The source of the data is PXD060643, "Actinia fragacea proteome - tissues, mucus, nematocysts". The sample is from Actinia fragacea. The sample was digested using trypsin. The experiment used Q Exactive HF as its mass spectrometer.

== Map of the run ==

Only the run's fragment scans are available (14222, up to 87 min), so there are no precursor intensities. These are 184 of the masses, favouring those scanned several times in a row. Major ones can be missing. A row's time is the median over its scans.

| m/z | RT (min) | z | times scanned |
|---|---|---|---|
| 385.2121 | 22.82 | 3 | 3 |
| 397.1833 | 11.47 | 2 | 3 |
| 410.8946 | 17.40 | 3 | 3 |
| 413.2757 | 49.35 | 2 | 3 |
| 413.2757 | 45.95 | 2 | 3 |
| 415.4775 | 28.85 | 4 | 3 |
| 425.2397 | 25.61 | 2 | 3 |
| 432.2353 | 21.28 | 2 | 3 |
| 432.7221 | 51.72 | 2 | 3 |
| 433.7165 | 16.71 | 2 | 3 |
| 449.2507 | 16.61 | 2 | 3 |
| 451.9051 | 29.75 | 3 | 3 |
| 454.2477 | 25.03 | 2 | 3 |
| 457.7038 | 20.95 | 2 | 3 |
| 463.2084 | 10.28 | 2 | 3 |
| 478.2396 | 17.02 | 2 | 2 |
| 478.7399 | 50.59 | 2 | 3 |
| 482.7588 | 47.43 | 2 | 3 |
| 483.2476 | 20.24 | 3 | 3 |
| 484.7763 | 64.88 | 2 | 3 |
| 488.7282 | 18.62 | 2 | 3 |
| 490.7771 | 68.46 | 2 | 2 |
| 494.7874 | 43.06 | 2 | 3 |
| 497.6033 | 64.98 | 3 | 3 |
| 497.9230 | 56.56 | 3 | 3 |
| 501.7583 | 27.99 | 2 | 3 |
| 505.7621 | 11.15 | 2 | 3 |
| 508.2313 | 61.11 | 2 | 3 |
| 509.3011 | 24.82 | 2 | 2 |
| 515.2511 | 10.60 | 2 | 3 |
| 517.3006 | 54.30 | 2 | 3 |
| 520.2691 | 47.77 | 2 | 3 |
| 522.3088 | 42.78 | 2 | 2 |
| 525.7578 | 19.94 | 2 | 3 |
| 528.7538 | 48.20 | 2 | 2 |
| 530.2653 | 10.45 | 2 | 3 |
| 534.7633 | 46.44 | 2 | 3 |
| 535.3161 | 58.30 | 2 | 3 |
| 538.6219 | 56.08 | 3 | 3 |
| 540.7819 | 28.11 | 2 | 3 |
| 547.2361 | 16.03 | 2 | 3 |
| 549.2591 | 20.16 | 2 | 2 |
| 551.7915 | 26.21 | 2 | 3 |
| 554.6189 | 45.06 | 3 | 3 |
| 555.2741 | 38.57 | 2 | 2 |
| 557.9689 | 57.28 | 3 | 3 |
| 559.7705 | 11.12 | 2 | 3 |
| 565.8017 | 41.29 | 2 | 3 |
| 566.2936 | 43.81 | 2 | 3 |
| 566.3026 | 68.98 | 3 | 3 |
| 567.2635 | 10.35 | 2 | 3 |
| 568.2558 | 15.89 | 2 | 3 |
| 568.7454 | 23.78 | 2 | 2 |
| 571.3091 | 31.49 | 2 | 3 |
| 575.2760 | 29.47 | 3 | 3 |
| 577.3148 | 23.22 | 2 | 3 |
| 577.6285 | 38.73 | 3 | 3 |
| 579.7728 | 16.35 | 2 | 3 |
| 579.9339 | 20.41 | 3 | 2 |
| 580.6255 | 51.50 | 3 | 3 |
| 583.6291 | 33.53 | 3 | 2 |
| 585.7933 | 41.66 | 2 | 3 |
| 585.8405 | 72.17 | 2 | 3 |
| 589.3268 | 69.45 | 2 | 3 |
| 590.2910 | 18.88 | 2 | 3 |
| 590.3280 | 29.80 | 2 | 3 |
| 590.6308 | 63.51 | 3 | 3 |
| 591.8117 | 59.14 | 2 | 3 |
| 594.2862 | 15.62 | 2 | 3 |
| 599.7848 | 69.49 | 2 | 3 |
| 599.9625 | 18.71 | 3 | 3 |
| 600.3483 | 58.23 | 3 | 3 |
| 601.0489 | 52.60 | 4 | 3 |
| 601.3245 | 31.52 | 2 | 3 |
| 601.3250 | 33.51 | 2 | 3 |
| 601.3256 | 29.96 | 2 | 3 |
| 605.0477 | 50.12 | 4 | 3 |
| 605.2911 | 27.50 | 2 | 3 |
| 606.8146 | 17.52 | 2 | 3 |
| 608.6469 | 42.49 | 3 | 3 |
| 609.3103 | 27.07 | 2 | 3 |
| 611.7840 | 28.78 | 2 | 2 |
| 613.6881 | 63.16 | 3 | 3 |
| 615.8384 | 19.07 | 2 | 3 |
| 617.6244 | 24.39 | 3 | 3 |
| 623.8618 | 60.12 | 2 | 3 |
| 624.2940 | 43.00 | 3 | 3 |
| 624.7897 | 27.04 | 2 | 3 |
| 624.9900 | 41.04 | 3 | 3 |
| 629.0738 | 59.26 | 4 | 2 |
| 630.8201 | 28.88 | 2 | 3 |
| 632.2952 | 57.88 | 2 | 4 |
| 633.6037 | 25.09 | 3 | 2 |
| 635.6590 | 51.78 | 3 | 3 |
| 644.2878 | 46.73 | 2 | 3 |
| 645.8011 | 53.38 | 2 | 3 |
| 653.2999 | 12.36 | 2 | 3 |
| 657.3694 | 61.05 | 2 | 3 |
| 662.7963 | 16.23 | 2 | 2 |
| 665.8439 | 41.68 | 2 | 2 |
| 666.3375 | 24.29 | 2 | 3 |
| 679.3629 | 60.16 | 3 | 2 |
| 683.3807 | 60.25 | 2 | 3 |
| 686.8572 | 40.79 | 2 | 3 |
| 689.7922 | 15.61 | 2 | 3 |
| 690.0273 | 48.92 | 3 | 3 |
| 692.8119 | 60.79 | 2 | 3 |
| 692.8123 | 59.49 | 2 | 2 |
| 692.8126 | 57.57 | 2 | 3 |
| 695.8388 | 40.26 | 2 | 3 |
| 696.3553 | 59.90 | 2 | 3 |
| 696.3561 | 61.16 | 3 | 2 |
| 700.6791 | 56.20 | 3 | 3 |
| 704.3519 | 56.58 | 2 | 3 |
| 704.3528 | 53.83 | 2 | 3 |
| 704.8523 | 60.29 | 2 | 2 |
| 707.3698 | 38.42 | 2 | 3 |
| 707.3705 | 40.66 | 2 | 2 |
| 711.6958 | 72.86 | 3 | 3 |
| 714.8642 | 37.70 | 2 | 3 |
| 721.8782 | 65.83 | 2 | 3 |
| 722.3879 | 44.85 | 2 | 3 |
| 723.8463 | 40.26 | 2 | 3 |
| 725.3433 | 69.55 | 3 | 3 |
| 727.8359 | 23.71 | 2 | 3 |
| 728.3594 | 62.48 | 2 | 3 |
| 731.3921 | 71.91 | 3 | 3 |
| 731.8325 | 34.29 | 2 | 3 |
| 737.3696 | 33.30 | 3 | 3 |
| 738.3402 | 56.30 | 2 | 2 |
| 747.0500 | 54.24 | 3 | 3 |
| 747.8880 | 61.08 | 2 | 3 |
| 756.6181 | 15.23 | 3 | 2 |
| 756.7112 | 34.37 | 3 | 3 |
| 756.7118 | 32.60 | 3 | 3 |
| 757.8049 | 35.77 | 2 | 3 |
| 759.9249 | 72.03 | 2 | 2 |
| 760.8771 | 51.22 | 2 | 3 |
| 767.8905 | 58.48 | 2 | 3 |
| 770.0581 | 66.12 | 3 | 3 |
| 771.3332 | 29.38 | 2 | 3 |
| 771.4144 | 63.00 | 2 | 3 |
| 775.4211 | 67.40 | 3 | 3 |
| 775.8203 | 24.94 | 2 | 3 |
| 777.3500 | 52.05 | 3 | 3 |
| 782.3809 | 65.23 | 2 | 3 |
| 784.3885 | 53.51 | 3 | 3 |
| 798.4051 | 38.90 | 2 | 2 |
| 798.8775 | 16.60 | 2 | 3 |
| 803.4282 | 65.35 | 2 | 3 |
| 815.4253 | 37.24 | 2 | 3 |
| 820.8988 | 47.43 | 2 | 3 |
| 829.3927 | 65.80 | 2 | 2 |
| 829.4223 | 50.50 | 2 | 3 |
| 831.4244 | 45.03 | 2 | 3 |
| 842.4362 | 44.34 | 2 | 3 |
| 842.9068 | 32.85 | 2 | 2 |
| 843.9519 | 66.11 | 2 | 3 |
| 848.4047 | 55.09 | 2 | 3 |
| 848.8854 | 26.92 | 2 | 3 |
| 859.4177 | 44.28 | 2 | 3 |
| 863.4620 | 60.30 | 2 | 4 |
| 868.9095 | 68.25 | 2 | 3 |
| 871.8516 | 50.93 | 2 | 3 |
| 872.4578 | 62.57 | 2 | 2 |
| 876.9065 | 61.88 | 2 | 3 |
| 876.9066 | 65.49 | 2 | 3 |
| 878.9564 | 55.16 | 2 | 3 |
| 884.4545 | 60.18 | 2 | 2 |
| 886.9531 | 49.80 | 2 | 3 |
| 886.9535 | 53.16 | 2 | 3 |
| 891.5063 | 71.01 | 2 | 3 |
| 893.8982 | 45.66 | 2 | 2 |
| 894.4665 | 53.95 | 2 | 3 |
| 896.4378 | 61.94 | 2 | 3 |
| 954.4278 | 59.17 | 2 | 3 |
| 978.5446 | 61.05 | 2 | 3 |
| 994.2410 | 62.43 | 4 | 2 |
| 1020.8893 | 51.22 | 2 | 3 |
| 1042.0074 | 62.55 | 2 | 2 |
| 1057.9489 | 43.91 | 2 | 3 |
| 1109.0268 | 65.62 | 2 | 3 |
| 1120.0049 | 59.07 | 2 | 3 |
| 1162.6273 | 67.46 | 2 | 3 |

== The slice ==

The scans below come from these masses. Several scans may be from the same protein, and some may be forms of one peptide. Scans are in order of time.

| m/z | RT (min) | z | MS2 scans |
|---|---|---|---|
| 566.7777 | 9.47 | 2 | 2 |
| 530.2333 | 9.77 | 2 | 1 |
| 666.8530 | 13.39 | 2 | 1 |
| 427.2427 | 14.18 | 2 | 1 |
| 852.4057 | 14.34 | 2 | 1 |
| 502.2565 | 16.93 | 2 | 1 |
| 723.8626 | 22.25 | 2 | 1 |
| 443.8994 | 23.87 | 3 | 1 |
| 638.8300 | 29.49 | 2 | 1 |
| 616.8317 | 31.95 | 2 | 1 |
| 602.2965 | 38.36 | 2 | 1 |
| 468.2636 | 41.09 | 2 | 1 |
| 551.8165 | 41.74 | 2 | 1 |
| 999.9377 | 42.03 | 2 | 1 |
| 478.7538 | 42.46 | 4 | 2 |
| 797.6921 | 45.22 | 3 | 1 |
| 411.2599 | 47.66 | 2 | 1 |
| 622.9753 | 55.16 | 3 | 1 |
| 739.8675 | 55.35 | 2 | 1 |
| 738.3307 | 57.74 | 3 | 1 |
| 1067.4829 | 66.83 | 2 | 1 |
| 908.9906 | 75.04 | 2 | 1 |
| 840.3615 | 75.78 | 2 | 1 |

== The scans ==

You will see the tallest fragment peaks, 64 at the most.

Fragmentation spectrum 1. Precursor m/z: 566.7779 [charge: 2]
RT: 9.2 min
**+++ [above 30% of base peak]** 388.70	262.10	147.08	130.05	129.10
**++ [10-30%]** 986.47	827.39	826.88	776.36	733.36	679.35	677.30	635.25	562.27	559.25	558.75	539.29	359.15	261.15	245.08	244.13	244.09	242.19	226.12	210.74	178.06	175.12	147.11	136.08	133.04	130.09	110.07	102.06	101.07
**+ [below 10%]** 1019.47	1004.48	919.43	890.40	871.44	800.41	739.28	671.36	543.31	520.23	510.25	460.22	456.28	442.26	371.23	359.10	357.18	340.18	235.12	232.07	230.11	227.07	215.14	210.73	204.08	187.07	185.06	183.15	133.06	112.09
Matches:
#1 LKEATQEADQ (99%)
Source protein: Tropomyosin-2-like (LOC116295717, A0A6P8I3W1, Actinia tenebrosa)
What each peak is: 101.07 is Q immonium; 102.06 is E immonium; 130.05 is y1-NH3; 147.08 is y1; 242.19 is b2; 244.09 is y2-H2O; 245.08 is y2-NH3; 262.10 is y2; 359.15 is internal-TQE; 371.23 is b3; 442.26 is b4; 543.31 is b5; 671.36 is b6; 800.41 is b7; 871.44 is b8; 986.47 is b9; 1019.47 is y9

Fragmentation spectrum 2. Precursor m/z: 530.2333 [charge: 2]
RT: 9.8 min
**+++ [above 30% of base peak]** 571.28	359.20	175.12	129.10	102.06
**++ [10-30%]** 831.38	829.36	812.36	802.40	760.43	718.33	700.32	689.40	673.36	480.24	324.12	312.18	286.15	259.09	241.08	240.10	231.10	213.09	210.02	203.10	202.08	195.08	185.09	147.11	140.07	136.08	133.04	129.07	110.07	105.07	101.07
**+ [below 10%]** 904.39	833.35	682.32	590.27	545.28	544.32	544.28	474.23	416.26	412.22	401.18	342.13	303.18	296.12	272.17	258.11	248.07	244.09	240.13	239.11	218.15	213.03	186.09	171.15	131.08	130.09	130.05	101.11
Matches:
#1 ETEEPDSPR (99%)
Source protein: Protein-glucosylgalactosylhydroxylysine glucosidase (LOC116290584, A0A6P8HET2, Actinia tenebrosa)
What each peak is: 102.06 is a1; 175.12 is y1; 203.10 is a2; 213.09 is b2-H2O; 231.10 is b2; 272.17 is y2; 286.15 is y5++; 342.13 is b3-H2O; 359.20 is y3; 474.23 is y4; 571.28 is y5; 682.32 is y6-H2O; 700.32 is y6; 829.36 is y7

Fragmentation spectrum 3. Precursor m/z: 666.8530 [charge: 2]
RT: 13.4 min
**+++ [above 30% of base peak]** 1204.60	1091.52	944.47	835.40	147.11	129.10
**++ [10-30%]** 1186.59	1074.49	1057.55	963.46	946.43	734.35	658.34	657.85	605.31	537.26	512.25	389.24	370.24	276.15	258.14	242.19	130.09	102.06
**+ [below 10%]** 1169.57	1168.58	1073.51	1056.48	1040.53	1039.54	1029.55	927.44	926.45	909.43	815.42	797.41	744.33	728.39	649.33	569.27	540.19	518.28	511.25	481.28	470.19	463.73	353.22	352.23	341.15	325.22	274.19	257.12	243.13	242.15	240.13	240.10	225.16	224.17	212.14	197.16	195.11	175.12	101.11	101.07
Matches:
#1 KLQQTESELEK (99%)
Source protein: Tropomyosin-2-like (LOC116295717, A0A6P8I3W1, Actinia tenebrosa)
What each peak is: 101.07 is Q immonium; 101.11 is a1; 102.06 is E immonium; 129.10 is y1-H2O; 130.09 is y1-NH3; 147.11 is y1; 224.17 is b2-H2O; 225.16 is b2-NH3; 242.15 is internal-LQ; 242.19 is b2; 243.13 is internal-EL; 257.12 is internal-QQ; 258.14 is y2-H2O; 276.15 is y2; 352.23 is b3-H2O; 353.22 is b3-NH3; 370.24 is b3; 389.24 is y3; 463.73 is b8-H2O++; 481.28 is b4-NH3; 518.28 is y4; 537.26 is y9-H2O++; 605.31 is y5; 657.85 is precursor-H2O++; 658.34 is precursor-NH3++; 728.39 is b6; 734.35 is y6; 797.41 is b7-H2O; 815.42 is b7; 835.40 is y7; 926.45 is b8-H2O; 927.44 is b8-NH3; 944.47 is b8; 946.43 is y8-NH3; 963.46 is y8; 1029.55 is a9; 1039.54 is b9-H2O; 1040.53 is b9-NH3; 1057.55 is b9; 1073.51 is y9-H2O; 1074.49 is y9-NH3; 1091.52 is y9; 1168.58 is b10-H2O; 1169.57 is b10-NH3; 1186.59 is b10; 1204.60 is y10

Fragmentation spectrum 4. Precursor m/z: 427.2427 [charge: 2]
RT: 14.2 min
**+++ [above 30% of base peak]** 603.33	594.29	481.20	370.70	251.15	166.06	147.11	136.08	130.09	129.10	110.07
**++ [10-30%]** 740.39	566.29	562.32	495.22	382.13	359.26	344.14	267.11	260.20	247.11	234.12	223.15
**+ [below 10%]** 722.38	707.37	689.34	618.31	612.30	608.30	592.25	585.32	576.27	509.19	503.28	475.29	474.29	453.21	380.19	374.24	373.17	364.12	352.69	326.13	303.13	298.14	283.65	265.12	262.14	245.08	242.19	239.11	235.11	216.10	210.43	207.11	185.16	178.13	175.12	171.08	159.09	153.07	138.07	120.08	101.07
Matches:
#1 IHEDVLK (99%)
Source protein: Myosin regulatory light chain 12B-like (LOC116293213, A0A6P8HJB2, Actinia tenebrosa)
What each peak is: 110.07 is H immonium; 129.10 is y1-H2O; 130.09 is y1-NH3; 147.11 is y1; 223.15 is a2; 239.11 is internal-HE-CO; 242.19 is y2-H2O; 245.08 is internal-ED; 251.15 is b2; 260.20 is y2; 267.11 is internal-HE; 326.13 is internal-EDV-H2O; 344.14 is internal-EDV; 359.26 is y3; 364.12 is internal-HED-H2O; 370.70 is y6++; 380.19 is b3; 382.13 is internal-HED; 474.29 is y4; 481.20 is internal-HEDV; 495.22 is b4; 566.29 is a5; 576.27 is b5-H2O; 585.32 is y5-H2O; 594.29 is b5; 603.33 is y5; 707.37 is b6; 722.38 is y6-H2O; 740.39 is y6

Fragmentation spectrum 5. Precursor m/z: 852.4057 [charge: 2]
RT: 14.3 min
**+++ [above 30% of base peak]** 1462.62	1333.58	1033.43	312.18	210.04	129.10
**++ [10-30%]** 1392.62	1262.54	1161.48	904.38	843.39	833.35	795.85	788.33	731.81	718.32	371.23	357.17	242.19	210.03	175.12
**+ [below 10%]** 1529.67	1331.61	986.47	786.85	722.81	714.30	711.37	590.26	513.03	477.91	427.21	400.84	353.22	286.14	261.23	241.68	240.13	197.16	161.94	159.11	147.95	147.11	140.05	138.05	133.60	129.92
Against scan 1, the neutral mass is about 571.26 Da heavier. Recurring here: scan 1's b2, b3 and b9. Shifted by that mass: that scan's y1 to 718.32 (y5 here), y2 to 833.35 (y6 here).
Matches:
#1 LKEATQEADQYDHR (99%)
Source protein: Tropomyosin-2-like (LOC116295717, A0A6P8I3W1, Actinia tenebrosa)
What each peak is: 175.12 is y1; 242.19 is b2; 312.18 is y2; 353.22 is b3-H2O; 371.23 is b3; 427.21 is y3; 590.26 is y4; 718.32 is y5; 722.81 is y12-H2O++; 731.81 is y12++; 786.85 is y13-H2O++; 795.85 is y13++; 833.35 is y6; 843.39 is precursor-H2O++; 904.38 is y7; 986.47 is b9; 1033.43 is y8; 1161.48 is y9; 1262.54 is y10; 1333.58 is y11; 1392.62 is b12; 1462.62 is y12; 1529.67 is b13

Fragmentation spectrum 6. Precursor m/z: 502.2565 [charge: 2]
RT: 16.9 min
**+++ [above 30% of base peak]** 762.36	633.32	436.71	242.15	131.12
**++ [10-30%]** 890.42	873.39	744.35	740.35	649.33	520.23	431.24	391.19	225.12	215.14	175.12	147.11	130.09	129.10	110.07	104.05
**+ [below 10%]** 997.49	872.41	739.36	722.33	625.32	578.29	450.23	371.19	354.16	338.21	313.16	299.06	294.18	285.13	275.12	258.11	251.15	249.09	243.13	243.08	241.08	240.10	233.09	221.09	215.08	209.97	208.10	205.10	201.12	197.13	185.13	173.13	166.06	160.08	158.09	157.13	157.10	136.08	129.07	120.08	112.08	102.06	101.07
Matches:
#1 IQELESER (99%)
Source protein: Gelsolin-like protein 1 isoform X1 (LOC116300252, A0A6P8IE70, Actinia tenebrosa)
What each peak is: 101.07 is Q immonium; 102.06 is E immonium; 158.09 is y1-NH3; 175.12 is y1; 215.14 is internal-EL-CO; 225.12 is b2-NH3; 240.10 is internal-QE-H2O; 242.15 is b2; 243.13 is internal-EL; 258.11 is internal-QE; 354.16 is b3-NH3; 371.19 is b3; 391.19 is y3; 436.71 is y7-H2O++; 520.23 is y4; 633.32 is y5; 744.35 is y6-H2O; 762.36 is y6; 872.41 is y7-H2O; 873.39 is y7-NH3; 890.42 is y7

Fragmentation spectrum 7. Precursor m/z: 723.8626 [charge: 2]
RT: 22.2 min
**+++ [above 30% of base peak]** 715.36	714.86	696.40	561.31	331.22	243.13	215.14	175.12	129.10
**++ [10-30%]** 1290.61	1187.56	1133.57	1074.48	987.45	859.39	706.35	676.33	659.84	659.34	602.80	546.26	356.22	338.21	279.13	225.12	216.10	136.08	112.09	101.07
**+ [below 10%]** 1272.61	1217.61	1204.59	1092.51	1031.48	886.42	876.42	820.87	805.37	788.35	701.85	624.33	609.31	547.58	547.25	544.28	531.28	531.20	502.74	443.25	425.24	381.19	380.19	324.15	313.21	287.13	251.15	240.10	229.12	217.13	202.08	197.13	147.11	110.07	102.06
Matches:
#1 ELLSQAEDTERR (99%)
Source protein: Tropomyosin-2-like (LOC116295717, A0A6P8I3W1, Actinia tenebrosa)
What each peak is: 101.07 is Q immonium; 102.06 is a1; 112.09 is R-NH3 immonium; 175.12 is y1; 215.14 is a2; 216.10 is internal-SQ; 225.12 is b2-H2O; 243.13 is b2; 287.13 is internal-SQA; 313.21 is y2-H2O; 331.22 is y2; 338.21 is b3-H2O; 356.22 is b3; 425.24 is b4-H2O; 443.25 is b4; 502.74 is y8++; 544.28 is y4-NH3; 546.26 is y9++; 561.31 is y4; 602.80 is y10++; 624.33 is b6-H2O; 659.34 is y11++; 659.84 is y11++ M+1; 676.33 is y5; 714.86 is precursor-H2O++; 715.36 is precursor-NH3++; 788.35 is y6-NH3; 805.37 is y6; 859.39 is y7-NH3; 876.42 is y7; 886.42 is b8; 987.45 is b9; 1074.48 is y9-NH3; 1187.56 is y10-NH3; 1204.59 is y10; 1272.61 is b11

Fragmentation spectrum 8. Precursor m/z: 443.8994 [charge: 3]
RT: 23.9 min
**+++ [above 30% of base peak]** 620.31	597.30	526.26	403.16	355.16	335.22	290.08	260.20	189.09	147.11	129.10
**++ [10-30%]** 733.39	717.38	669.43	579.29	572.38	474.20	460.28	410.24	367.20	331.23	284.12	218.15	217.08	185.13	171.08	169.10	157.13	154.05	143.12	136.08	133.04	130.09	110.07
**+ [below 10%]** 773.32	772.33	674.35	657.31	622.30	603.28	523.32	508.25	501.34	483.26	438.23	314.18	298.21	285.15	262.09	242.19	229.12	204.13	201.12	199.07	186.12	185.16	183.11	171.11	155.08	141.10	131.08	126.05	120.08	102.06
Matches:
#1 GGKPGEAIC[+57.0215]ELAK (99%)
Source protein: Uncharacterized protein LOC116306811 (LOC116306811, A0A6P8J433, Actinia tenebrosa)
What each peak is: 102.06 is E immonium; 129.10 is y1-H2O; 130.09 is y1-NH3; 133.04 is C(cam) immonium; 147.11 is y1; 201.12 is y2-NH3; 218.15 is y2; 284.12 is internal-PGE; 331.23 is y3; 355.16 is internal-PGEA; 367.20 is y6++; 403.16 is internal-IC[+57.0215]E; 460.28 is y4; 474.20 is internal-EAIC[+57.0215]; 508.25 is b6-H2O; 526.26 is b6; 579.29 is b7-H2O; 597.30 is b7; 603.28 is y5-NH3; 620.31 is y5; 733.39 is y6

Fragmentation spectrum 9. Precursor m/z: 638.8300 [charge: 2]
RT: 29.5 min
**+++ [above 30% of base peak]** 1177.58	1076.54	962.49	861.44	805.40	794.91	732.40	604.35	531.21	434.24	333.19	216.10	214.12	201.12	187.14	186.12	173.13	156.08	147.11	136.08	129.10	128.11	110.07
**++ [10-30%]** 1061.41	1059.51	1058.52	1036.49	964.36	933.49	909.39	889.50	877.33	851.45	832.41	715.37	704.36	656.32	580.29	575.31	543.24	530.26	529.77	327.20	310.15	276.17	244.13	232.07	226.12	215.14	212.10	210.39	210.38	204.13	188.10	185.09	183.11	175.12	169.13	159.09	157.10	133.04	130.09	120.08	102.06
Matches: unassigned
Part of the spectrum fits: NVIPSKDDIKTEAVETR, charge 3, m/z 639.01; its peaks: 175.12 is y1; 214.12 is b2; 276.17 is y2; 327.20 is b3; 575.31 is y5; 704.36 is y6; 805.40 is y7; 933.49 is y8

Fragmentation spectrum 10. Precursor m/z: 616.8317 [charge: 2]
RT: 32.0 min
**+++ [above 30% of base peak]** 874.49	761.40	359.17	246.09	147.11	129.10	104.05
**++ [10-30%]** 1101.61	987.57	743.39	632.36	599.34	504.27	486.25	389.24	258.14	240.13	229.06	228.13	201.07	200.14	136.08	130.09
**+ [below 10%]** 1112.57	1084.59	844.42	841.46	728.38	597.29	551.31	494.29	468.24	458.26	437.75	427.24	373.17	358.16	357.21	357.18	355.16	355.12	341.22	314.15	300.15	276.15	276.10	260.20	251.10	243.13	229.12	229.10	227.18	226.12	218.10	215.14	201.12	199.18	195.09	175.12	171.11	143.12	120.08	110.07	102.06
Matches:
#1 MNLIEKDLEK (99%)
Source protein: Tropomyosin-2-like (LOC116295717, A0A6P8I3W1, Actinia tenebrosa)
What each peak is: 102.06 is E immonium; 104.05 is M immonium; 129.10 is y1-H2O; 130.09 is y1-NH3; 147.11 is y1; 199.18 is internal-LI-CO; 200.14 is internal-NL-CO; 201.12 is internal-DL-CO; 215.14 is internal-IE-CO; 218.10 is a2; 227.18 is internal-LI; 228.13 is internal-NL; 229.06 is b2-NH3; 229.12 is internal-DL; 243.13 is internal-IE; 246.09 is b2; 258.14 is y2-H2O; 276.15 is y2; 341.22 is internal-NLI; 355.16 is internal-EKD-H2O; 357.21 is internal-KDL; 358.16 is internal-DLE; 359.17 is b3; 373.17 is internal-EKD; 389.24 is y3; 437.75 is y7++; 486.25 is y4-H2O; 494.29 is y8++; 504.27 is y4; 551.31 is y9++; 632.36 is y5; 743.39 is y6-H2O; 761.40 is y6; 844.42 is b7; 874.49 is y7; 987.57 is y8; 1084.59 is y9-NH3; 1101.61 is y9

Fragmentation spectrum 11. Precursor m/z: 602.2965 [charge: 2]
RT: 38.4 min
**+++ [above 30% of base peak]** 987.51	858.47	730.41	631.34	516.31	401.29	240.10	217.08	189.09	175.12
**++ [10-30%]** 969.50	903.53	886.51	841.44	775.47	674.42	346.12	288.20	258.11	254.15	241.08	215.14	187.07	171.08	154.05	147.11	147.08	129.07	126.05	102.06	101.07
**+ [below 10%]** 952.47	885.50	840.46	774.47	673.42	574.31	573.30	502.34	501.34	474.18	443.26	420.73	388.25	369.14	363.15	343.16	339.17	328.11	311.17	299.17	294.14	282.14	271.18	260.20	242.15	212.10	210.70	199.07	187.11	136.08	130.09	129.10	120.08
Matches:
#1 SEEQVDDILR (99%)
Source protein: Myosin regulatory light chain 12B-like (LOC116293213, A0A6P8HJB2, Actinia tenebrosa)
What each peak is: 101.07 is Q immonium; 102.06 is E immonium; 175.12 is y1; 189.09 is a2; 199.07 is b2-H2O; 217.08 is b2; 240.10 is internal-EQ-H2O; 258.11 is internal-EQ; 271.18 is y2-NH3; 288.20 is y2; 328.11 is b3-H2O; 343.16 is internal-QVD; 346.12 is b3; 401.29 is y3; 420.73 is y7-H2O++; 474.18 is b4; 516.31 is y4; 631.34 is y5; 730.41 is y6; 840.46 is y7-H2O; 841.44 is y7-NH3; 858.47 is y7; 969.50 is y8-H2O; 987.51 is y8

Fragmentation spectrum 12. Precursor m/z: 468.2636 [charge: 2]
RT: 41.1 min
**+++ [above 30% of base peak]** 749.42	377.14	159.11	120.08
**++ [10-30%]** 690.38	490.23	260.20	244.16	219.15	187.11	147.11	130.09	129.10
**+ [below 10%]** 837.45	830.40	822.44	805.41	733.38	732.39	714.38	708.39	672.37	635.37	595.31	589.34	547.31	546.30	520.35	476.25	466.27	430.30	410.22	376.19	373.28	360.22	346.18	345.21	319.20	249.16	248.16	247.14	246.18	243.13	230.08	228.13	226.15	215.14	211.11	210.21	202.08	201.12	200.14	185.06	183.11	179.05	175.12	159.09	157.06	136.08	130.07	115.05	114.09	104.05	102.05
Matches:
#1 LNLEFATK (99%)
Source protein: Protein-glucosylgalactosylhydroxylysine glucosidase (LOC116290584, A0A6P8HET2, Actinia tenebrosa)
What each peak is: 102.05 is E immonium; 120.08 is F immonium; 129.10 is y1-H2O; 130.09 is y1-NH3; 147.11 is y1; 200.14 is a2; 211.11 is b2-NH3; 228.13 is b2; 248.16 is y2; 319.20 is y3; 466.27 is y4; 595.31 is y5; 690.38 is y6-H2O; 708.39 is y6; 805.41 is y7-NH3; 822.44 is y7

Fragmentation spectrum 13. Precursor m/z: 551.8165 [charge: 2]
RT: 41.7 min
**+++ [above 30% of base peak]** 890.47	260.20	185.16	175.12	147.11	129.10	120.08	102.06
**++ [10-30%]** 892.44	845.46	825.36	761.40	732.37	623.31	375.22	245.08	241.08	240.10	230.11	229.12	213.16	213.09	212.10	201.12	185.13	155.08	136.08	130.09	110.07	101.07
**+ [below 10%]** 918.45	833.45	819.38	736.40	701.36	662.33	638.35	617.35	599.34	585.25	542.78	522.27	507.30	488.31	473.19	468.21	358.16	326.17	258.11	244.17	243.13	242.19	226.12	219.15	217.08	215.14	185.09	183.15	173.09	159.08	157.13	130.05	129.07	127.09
Matches:
#1 VIGPLTNFNK (99%)
Source protein: Membrane metallo-endopeptidase-like 1 isoform X1 (LOC116303694, A0A6P8ISC1, Actinia tenebrosa)
What each peak is: 120.08 is F immonium; 129.10 is y1-H2O; 130.09 is y1-NH3; 147.11 is y1; 185.16 is a2; 213.16 is b2; 242.19 is a3; 522.27 is y4; 623.31 is y5; 736.40 is y6; 833.45 is y7; 890.47 is y8

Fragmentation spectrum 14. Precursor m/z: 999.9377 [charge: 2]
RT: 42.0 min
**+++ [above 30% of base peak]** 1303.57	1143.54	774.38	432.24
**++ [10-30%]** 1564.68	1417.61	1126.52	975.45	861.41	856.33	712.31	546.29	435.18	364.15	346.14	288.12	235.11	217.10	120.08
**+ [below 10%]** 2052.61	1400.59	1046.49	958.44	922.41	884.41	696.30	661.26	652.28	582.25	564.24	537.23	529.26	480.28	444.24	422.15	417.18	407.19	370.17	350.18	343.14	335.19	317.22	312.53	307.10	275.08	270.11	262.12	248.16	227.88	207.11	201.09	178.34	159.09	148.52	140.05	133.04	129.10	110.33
Matches:
#1 FSEAFNC[+57.0215]PANSPMNPSTK (99%)
Source protein: Membrane metallo-endopeptidase-like 1 isoform X1 (LOC116303694, A0A6P8ISC1, Actinia tenebrosa)
What each peak is: 120.08 is F immonium; 129.10 is y1-H2O; 133.04 is C(cam) immonium; 201.09 is internal-EA; 207.11 is a2; 217.10 is b2-H2O; 235.11 is b2; 248.16 is y2; 262.12 is internal-FN; 270.11 is internal-SEA-H2O; 275.08 is internal-NC[+57.0215]; 288.12 is internal-SEA; 335.19 is y3; 343.14 is internal-PMN; 346.14 is b3-H2O; 364.15 is b3; 370.17 is internal-PANS; 407.19 is a4; 417.18 is b4-H2O; 422.15 is internal-FNC[+57.0215]; 432.24 is y4; 435.18 is b4; 529.26 is y5-NH3; 546.29 is y5; 564.24 is b5-H2O; 582.25 is b5; 652.28 is y12++; 696.30 is b6; 774.38 is y7; 856.33 is b7; 861.41 is y8; 975.45 is y9; 1046.49 is y10; 1126.52 is y11-NH3; 1143.54 is y11; 1303.57 is y12; 1400.59 is y13-NH3; 1417.61 is y13; 1564.68 is y14

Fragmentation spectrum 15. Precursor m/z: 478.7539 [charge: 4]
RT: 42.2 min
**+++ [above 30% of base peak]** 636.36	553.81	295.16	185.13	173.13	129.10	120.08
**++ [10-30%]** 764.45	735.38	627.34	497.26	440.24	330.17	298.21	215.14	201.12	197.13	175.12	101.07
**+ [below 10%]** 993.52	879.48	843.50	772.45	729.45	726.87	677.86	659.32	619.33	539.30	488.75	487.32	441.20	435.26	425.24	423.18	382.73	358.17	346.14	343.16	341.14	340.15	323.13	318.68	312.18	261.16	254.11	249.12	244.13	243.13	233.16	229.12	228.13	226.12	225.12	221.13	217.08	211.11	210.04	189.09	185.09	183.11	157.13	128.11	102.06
Matches:
#1 TVELDTFLNDKPVQHR (99%)
Source protein: Gelsolin-like protein 1 isoform X1 (LOC116300252, A0A6P8IE70, Actinia tenebrosa)
What each peak is: 101.07 is Q immonium; 102.06 is E immonium; 120.08 is F immonium; 173.13 is a2; 175.12 is y1; 183.11 is b2-H2O; 189.09 is internal-DT-CO; 197.13 is internal-PV; 201.12 is b2; 211.11 is internal-VE-H2O; 215.14 is internal-EL-CO; 217.08 is internal-DT; 221.13 is internal-TF-CO; 225.12 is internal-EL-H2O; 228.13 is internal-LN; 229.12 is internal-VE; 233.16 is internal-FL-CO; 243.13 is internal-EL; 244.13 is internal-DK; 249.12 is internal-TF; 261.16 is internal-FL; 312.18 is y2; 318.68 is y5++; 330.17 is b3; 343.16 is internal-LND; 358.17 is internal-NDK; 382.73 is y6++; 425.24 is b4-H2O; 440.24 is y3; 488.75 is y8-NH3++; 497.26 is y8++; 539.30 is y4; 553.81 is y9++; 619.33 is y5-NH3; 627.34 is y10++; 636.36 is y5; 659.32 is b6; 677.86 is y11++; 726.87 is y12-NH3++; 735.38 is y12++; 764.45 is y6; 879.48 is y7; 993.52 is y8

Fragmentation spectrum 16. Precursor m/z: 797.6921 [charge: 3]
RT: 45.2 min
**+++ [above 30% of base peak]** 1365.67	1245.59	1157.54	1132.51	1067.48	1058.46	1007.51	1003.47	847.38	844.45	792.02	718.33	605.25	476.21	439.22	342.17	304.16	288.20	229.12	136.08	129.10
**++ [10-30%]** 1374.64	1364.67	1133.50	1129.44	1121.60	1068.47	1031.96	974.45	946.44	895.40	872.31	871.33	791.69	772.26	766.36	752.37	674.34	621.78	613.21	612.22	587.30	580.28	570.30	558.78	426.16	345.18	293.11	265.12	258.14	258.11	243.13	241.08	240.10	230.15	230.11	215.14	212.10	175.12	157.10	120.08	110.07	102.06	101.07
Matches:
#1 QEADGEC[+57.0215]VKELEGVELEGDER (99%)
Source protein: Tropomyosin-2-like (LOC116295717, A0A6P8I3W1, Actinia tenebrosa)
What each peak is: 101.07 is a1; 102.06 is E immonium; 129.10 is internal-GV-CO; 157.10 is internal-GV; 175.12 is y1; 215.14 is internal-EL-CO; 229.12 is internal-VE; 230.11 is a2; 230.15 is internal-KE-CO; 240.10 is b2-H2O; 241.08 is b2-NH3; 243.13 is internal-EL; 258.11 is b2; 258.14 is internal-KE; 304.16 is y2; 426.16 is b4-H2O; 476.21 is y4; 605.25 is y5; 612.22 is b6-H2O; 613.21 is b6-NH3; 718.33 is y6; 772.26 is b7-H2O; 791.69 is precursor-H2O+++; 792.02 is precursor-NH3+++; 847.38 is y7; 871.33 is b8-H2O; 872.31 is b8-NH3; 946.44 is y8; 974.45 is y17++; 1003.47 is y9; 1031.96 is y18++; 1067.48 is y19++; 1129.44 is b10-NH3; 1132.51 is y10; 1245.59 is y11; 1374.64 is y12

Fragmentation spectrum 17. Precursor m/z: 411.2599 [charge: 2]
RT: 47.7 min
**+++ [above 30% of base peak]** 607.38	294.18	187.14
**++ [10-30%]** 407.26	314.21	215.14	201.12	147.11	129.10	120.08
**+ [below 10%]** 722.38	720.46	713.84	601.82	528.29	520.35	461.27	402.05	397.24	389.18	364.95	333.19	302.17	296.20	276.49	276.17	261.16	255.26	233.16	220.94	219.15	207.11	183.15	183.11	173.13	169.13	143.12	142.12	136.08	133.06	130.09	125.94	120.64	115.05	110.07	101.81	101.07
Matches:
#1 TLSIIFK (50%)
#2 TISLLFK (50%)
Source protein: Membrane metallo-endopeptidase-like 1 isoform X1 (LOC116303694, A0A6P8ISC1, Actinia tenebrosa)
What each peak is, taking the likeliest candidate: 120.08 is F immonium; 129.10 is y1-H2O; 130.09 is y1-NH3; 147.11 is y1; 173.13 is internal-LS-CO; 183.11 is internal-LS-H2O; 187.14 is a2; 201.12 is internal-LS; 215.14 is b2; 233.16 is internal-IF-CO; 261.16 is internal-IF; 276.17 is y2-H2O; 294.18 is y2; 296.20 is internal-LSI-H2O; 302.17 is b3; 314.21 is internal-LSI; 397.24 is b4-H2O; 407.26 is y3; 461.27 is internal-SIIF; 520.35 is y4; 607.38 is y5; 720.46 is y6

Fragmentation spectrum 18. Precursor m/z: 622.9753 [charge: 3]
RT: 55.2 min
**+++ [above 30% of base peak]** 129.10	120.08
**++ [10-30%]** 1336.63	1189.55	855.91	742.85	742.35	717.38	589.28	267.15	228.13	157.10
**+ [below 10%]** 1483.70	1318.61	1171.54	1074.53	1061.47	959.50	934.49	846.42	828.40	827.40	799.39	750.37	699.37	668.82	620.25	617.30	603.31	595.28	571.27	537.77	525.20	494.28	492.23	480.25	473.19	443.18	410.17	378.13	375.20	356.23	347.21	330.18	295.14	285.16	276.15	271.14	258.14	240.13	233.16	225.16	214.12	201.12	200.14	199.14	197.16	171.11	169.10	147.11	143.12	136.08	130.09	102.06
Matches:
#1 GVGGIFFDDLEKPSEEK (99%)
Source protein: coproporphyrinogen oxidase (LOC116291989, A0A6P8HGW6, Actinia tenebrosa)
What each peak is: 102.06 is E immonium; 120.08 is F immonium; 129.10 is a2; 130.09 is y1-NH3; 143.12 is internal-GI-CO; 147.11 is y1; 157.10 is b2; 171.11 is internal-GI; 214.12 is b3; 228.13 is internal-GGI; 258.14 is y2-H2O; 271.14 is b4; 276.15 is y2; 295.14 is y5++; 375.20 is internal-GGIF; 378.13 is internal-FDD; 410.17 is internal-FFD; 443.18 is internal-PSEE; 473.19 is internal-DDLE; 480.25 is y8++; 492.23 is y4; 525.20 is internal-FFDD; 537.77 is y9++; 571.27 is y5-H2O; 589.28 is y5; 595.28 is y10++; 617.30 is precursor-NH3+++; 668.82 is y11++; 699.37 is y6-H2O; 717.38 is y6; 742.35 is y12++; 742.85 is y12++ M+1; 827.40 is y14++; 828.40 is y7-H2O; 846.42 is y7; 855.91 is y15++; 959.50 is y8; 1074.53 is y9; 1171.54 is y10-H2O; 1189.55 is y10; 1318.61 is y11-H2O; 1336.63 is y11; 1483.70 is y12

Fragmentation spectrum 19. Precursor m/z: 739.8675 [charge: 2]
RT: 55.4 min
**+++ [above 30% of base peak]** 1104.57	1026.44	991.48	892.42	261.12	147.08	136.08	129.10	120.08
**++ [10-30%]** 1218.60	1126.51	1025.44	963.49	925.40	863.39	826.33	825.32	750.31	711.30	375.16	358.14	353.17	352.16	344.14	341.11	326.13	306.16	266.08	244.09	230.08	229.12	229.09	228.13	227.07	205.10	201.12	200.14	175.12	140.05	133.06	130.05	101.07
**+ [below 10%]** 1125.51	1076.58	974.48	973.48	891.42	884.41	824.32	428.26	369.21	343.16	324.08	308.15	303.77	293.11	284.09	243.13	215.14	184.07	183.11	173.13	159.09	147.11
Matches:
#1 KIWFDSDVINNQ (99%)
Source protein: Uncharacterized protein LOC116287357 (LOC116287357, A0A6P8H0D8, Actinia tenebrosa)
What each peak is: 101.07 is Q immonium; 120.08 is F immonium; 130.05 is y1-NH3; 147.08 is y1; 159.09 is W immonium; 200.14 is internal-IN-CO; 228.13 is internal-IN; 229.09 is internal-NN; 244.09 is y2-NH3; 261.12 is y2; 358.14 is y3-NH3; 375.16 is y3; 428.26 is b3; 892.42 is b7; 963.49 is a8; 973.48 is b8-H2O; 991.48 is b8; 1076.58 is a9; 1104.57 is b9; 1218.60 is b10

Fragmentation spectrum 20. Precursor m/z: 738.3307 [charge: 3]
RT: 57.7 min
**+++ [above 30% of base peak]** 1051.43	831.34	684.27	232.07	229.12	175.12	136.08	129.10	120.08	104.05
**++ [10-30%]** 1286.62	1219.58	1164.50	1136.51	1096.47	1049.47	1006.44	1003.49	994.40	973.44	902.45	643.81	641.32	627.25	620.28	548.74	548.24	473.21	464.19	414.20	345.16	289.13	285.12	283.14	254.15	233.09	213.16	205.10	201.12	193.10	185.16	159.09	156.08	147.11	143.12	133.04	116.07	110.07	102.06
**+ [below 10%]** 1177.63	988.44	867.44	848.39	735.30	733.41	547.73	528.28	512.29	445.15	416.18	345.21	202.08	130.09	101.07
Matches:
#1 KC[+57.0215]PSFLDSNLGYFGYC[+57.0215]ER (99%)
Source protein: Uncharacterized protein LOC116302490 isoform X2 (LOC116302490, A0A6P8IM15, Actinia tenebrosa)
What each peak is: 102.06 is E immonium; 120.08 is F immonium; 133.04 is C(cam) immonium; 136.08 is Y immonium; 175.12 is y1; 201.12 is internal-LD-CO; 202.08 is internal-SN; 229.12 is internal-LD; 289.13 is b2; 416.18 is y6++; 464.19 is y3; 473.21 is b4; 620.28 is b5; 627.25 is y4; 684.27 is y5; 831.34 is y6; 848.39 is b7; 994.40 is y7; 1049.47 is b9; 1051.43 is y8; 1164.50 is y9; 1219.58 is b11
Probable second peptide in the scan: AC[+57.0215]IIGLDGGAPWTSAGHANAFK, charge 3, m/z 738.70; its peaks: 147.11 is y1; 232.07 is b2; 345.16 is b3; 902.45 is y9; 1003.49 is y10; 1286.62 is y12

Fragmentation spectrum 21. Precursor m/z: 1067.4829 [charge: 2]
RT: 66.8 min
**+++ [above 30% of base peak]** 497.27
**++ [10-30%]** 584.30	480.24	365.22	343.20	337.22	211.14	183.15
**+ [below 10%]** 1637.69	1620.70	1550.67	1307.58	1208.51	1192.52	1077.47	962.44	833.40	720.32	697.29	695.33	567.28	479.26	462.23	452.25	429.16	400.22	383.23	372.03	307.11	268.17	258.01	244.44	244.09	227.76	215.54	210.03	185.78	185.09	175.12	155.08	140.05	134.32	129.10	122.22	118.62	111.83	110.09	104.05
Matches:
#1 DPTDKYLEDMVNESPGPIN (99%)
Source protein: Myosin regulatory light chain 12B-like (LOC116293213, A0A6P8HJB2, Actinia tenebrosa)
What each peak is: 104.05 is M immonium; 155.08 is internal-PG; 183.15 is internal-PI-CO; 185.09 is a2; 211.14 is internal-PI; 244.09 is internal-NE; 268.17 is internal-GPI; 343.20 is y3; 365.22 is internal-PGPI; 400.22 is y4; 429.16 is b4; 480.24 is y5-NH3; 497.27 is y5; 567.28 is y6-NH3; 584.30 is y6; 695.33 is y7-H2O; 720.32 is b6; 833.40 is b7; 962.44 is b8; 1077.47 is b9; 1208.51 is b10; 1307.58 is b11; 1550.67 is b13; 1637.69 is b14

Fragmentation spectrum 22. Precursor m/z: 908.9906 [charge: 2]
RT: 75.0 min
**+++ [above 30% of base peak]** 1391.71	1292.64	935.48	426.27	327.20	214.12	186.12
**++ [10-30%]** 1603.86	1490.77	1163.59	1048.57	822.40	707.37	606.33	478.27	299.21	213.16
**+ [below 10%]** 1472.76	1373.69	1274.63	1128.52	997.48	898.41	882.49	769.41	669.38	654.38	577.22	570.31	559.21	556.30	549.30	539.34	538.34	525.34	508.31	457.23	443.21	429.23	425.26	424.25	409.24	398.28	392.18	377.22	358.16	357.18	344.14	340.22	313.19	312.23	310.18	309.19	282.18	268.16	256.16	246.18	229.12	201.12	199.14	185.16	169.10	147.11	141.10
Matches:
#1 NVLVVEDIIDTGATMVK (99%)
Source protein: Hypoxanthine phosphoribosyltransferase (LOC116301733, A0A6P8IJT1, Actinia tenebrosa)
What each peak is: 147.11 is y1; 185.16 is internal-VL-CO; 186.12 is a2; 199.14 is internal-VV; 201.12 is internal-VE-CO; 213.16 is internal-VL; 214.12 is b2; 229.12 is internal-VE; 246.18 is y2; 299.21 is a3; 309.19 is b3-H2O; 310.18 is b3-NH3; 312.23 is internal-VLV; 327.20 is b3; 344.14 is internal-VED; 358.16 is internal-EDI; 377.22 is y3; 398.28 is a4; 409.24 is b4-NH3; 426.27 is b4; 443.21 is internal-VVED; 457.23 is internal-VEDI; 478.27 is y4; 508.31 is b5-NH3; 525.34 is b5; 549.30 is y5; 606.33 is y6; 654.38 is b6; 707.37 is y7; 769.41 is b7; 822.40 is y8; 882.49 is b8; 935.48 is y9; 1048.57 is y10; 1163.59 is y11; 1274.63 is y12-H2O; 1292.64 is y12; 1373.69 is y13-H2O; 1391.71 is y13; 1472.76 is y14-H2O; 1490.77 is y14; 1603.86 is y15

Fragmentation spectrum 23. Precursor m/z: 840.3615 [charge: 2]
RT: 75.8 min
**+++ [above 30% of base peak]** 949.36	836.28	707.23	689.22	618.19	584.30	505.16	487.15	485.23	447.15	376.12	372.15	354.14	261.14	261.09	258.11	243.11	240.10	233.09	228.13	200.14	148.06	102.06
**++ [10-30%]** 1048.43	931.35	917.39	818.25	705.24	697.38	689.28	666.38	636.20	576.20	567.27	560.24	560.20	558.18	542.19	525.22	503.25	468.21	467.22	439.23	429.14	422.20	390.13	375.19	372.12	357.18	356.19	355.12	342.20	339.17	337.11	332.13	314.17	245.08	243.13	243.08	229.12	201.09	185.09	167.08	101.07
Matches:
#1 EMEDMAELVEQNLE (99%)
Source protein: Tropomyosin-2-like (LOC116295717, A0A6P8I3W1, Actinia tenebrosa)
What each peak is: 101.07 is Q immonium; 102.06 is a1; 148.06 is y1; 200.14 is internal-NL-CO; 201.09 is internal-AE; 228.13 is internal-NL; 229.12 is internal-VE; 233.09 is a2; 240.10 is internal-EQ-H2O; 243.08 is b2-H2O; 243.11 is internal-QN; 243.13 is y2-H2O; 245.08 is internal-ED; 258.11 is internal-EQ; 261.09 is b2; 261.14 is y2; 314.17 is internal-AEL; 332.13 is internal-MAE; 342.20 is internal-ELV; 354.14 is internal-EQN-H2O; 356.19 is internal-QNL; 357.18 is y3-H2O; 372.12 is b3-H2O; 372.15 is internal-EQN; 375.19 is y3; 376.12 is internal-MED; 390.13 is b3; 447.15 is internal-EDMA; 485.23 is y4-H2O; 487.15 is b4-H2O; 503.25 is y4; 505.16 is b4; 618.19 is b5-H2O; 636.20 is b5; 689.22 is b6-H2O; 707.23 is b6; 836.28 is b7; 931.35 is b8-H2O; 949.36 is b8; 1048.43 is b9

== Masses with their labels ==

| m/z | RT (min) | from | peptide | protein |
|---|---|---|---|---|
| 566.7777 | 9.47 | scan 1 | LKEATQEADQ | Tropomyosin-2-like (A0A6P8I3W1) |
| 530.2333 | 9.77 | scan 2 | ETEEPDSPR | Protein-glucosylgalactosylhydroxylysine glucosidase (A0A6P8HET2) |
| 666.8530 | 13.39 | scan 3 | KLQQTESELEK | Tropomyosin-2-like (A0A6P8I3W1) |
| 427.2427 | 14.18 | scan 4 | IHEDVLK | Myosin regulatory light chain 12B-like (A0A6P8HJB2) |
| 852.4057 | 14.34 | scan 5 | LKEATQEADQYDHR | Tropomyosin-2-like (A0A6P8I3W1) |
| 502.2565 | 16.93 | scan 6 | IQELESER | Gelsolin-like protein 1 isoform X1 (A0A6P8IE70) |
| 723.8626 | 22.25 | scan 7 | ELLSQAEDTERR | Tropomyosin-2-like (A0A6P8I3W1) |
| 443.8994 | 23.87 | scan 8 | GGKPGEAIC[+57.0215]ELAK | Uncharacterized protein LOC116306811 (A0A6P8J433) |
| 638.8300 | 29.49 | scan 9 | unassigned | - |
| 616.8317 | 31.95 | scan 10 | MNLIEKDLEK | Tropomyosin-2-like (A0A6P8I3W1) |
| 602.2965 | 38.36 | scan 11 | SEEQVDDILR | Myosin regulatory light chain 12B-like (A0A6P8HJB2) |
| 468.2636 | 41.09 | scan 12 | LNLEFATK | Protein-glucosylgalactosylhydroxylysine glucosidase (A0A6P8HET2) |
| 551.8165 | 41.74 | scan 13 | VIGPLTNFNK | Membrane metallo-endopeptidase-like 1 isoform X1 (A0A6P8ISC1) |
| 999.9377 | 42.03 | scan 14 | FSEAFNC[+57.0215]PANSPMNPSTK | Membrane metallo-endopeptidase-like 1 isoform X1 (A0A6P8ISC1) |
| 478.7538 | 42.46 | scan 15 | TVELDTFLNDKPVQHR | Gelsolin-like protein 1 isoform X1 (A0A6P8IE70) |
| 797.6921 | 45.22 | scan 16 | QEADGEC[+57.0215]VKELEGVELEGDER | Tropomyosin-2-like (A0A6P8I3W1) |
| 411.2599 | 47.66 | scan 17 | TLSIIFK (I or L uncertain) | Membrane metallo-endopeptidase-like 1 isoform X1 (A0A6P8ISC1) |
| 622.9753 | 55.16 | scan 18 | GVGGIFFDDLEKPSEEK | coproporphyrinogen oxidase (A0A6P8HGW6) |
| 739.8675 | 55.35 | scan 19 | KIWFDSDVINNQ | Uncharacterized protein LOC116287357 (A0A6P8H0D8) |
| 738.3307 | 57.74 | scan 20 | KC[+57.0215]PSFLDSNLGYFGYC[+57.0215]ER | Uncharacterized protein LOC116302490 isoform X2 (A0A6P8IM15) |
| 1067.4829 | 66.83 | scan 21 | DPTDKYLEDMVNESPGPIN | Myosin regulatory light chain 12B-like (A0A6P8HJB2) |
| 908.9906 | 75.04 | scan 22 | NVLVVEDIIDTGATMVK | Hypoxanthine phosphoribosyltransferase (A0A6P8IJT1) |
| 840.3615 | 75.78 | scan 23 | EMEDMAELVEQNLE | Tropomyosin-2-like (A0A6P8I3W1) |

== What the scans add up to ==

- Scans 1, 3, 5, 7, 10, 16 and 23: 7 peptides of Tropomyosin-2-like (LOC116295717, A0A6P8I3W1, Actinia tenebrosa). These scans cover residues 58-67, 86-106, 114-127, 134-144, 200-211 and 239-252 of its 252 residues.
- Scans 2 and 12: 2 peptides of Protein-glucosylgalactosylhydroxylysine glucosidase (LOC116290584, A0A6P8HET2, Actinia tenebrosa). These scans cover residues 189-197 and 465-472 of its 706 residues.
- Scans 4, 11 and 21: 3 peptides of Myosin regulatory light chain 12B-like (LOC116293213, A0A6P8HJB2, Actinia tenebrosa). These scans cover residues 168-186, 222-228 and 239-248 of its 276 residues.
- Scans 6 and 15: 2 peptides of Gelsolin-like protein 1 isoform X1 (LOC116300252, A0A6P8IE70, Actinia tenebrosa). These scans cover residues 114-129 and 225-232 of its 369 residues.
- Scans 13, 14 and 17: 3 peptides of Membrane metallo-endopeptidase-like 1 isoform X1 (LOC116303694, A0A6P8ISC1, Actinia tenebrosa). These scans cover residues 143-149 and 534-561 of its 565 residues.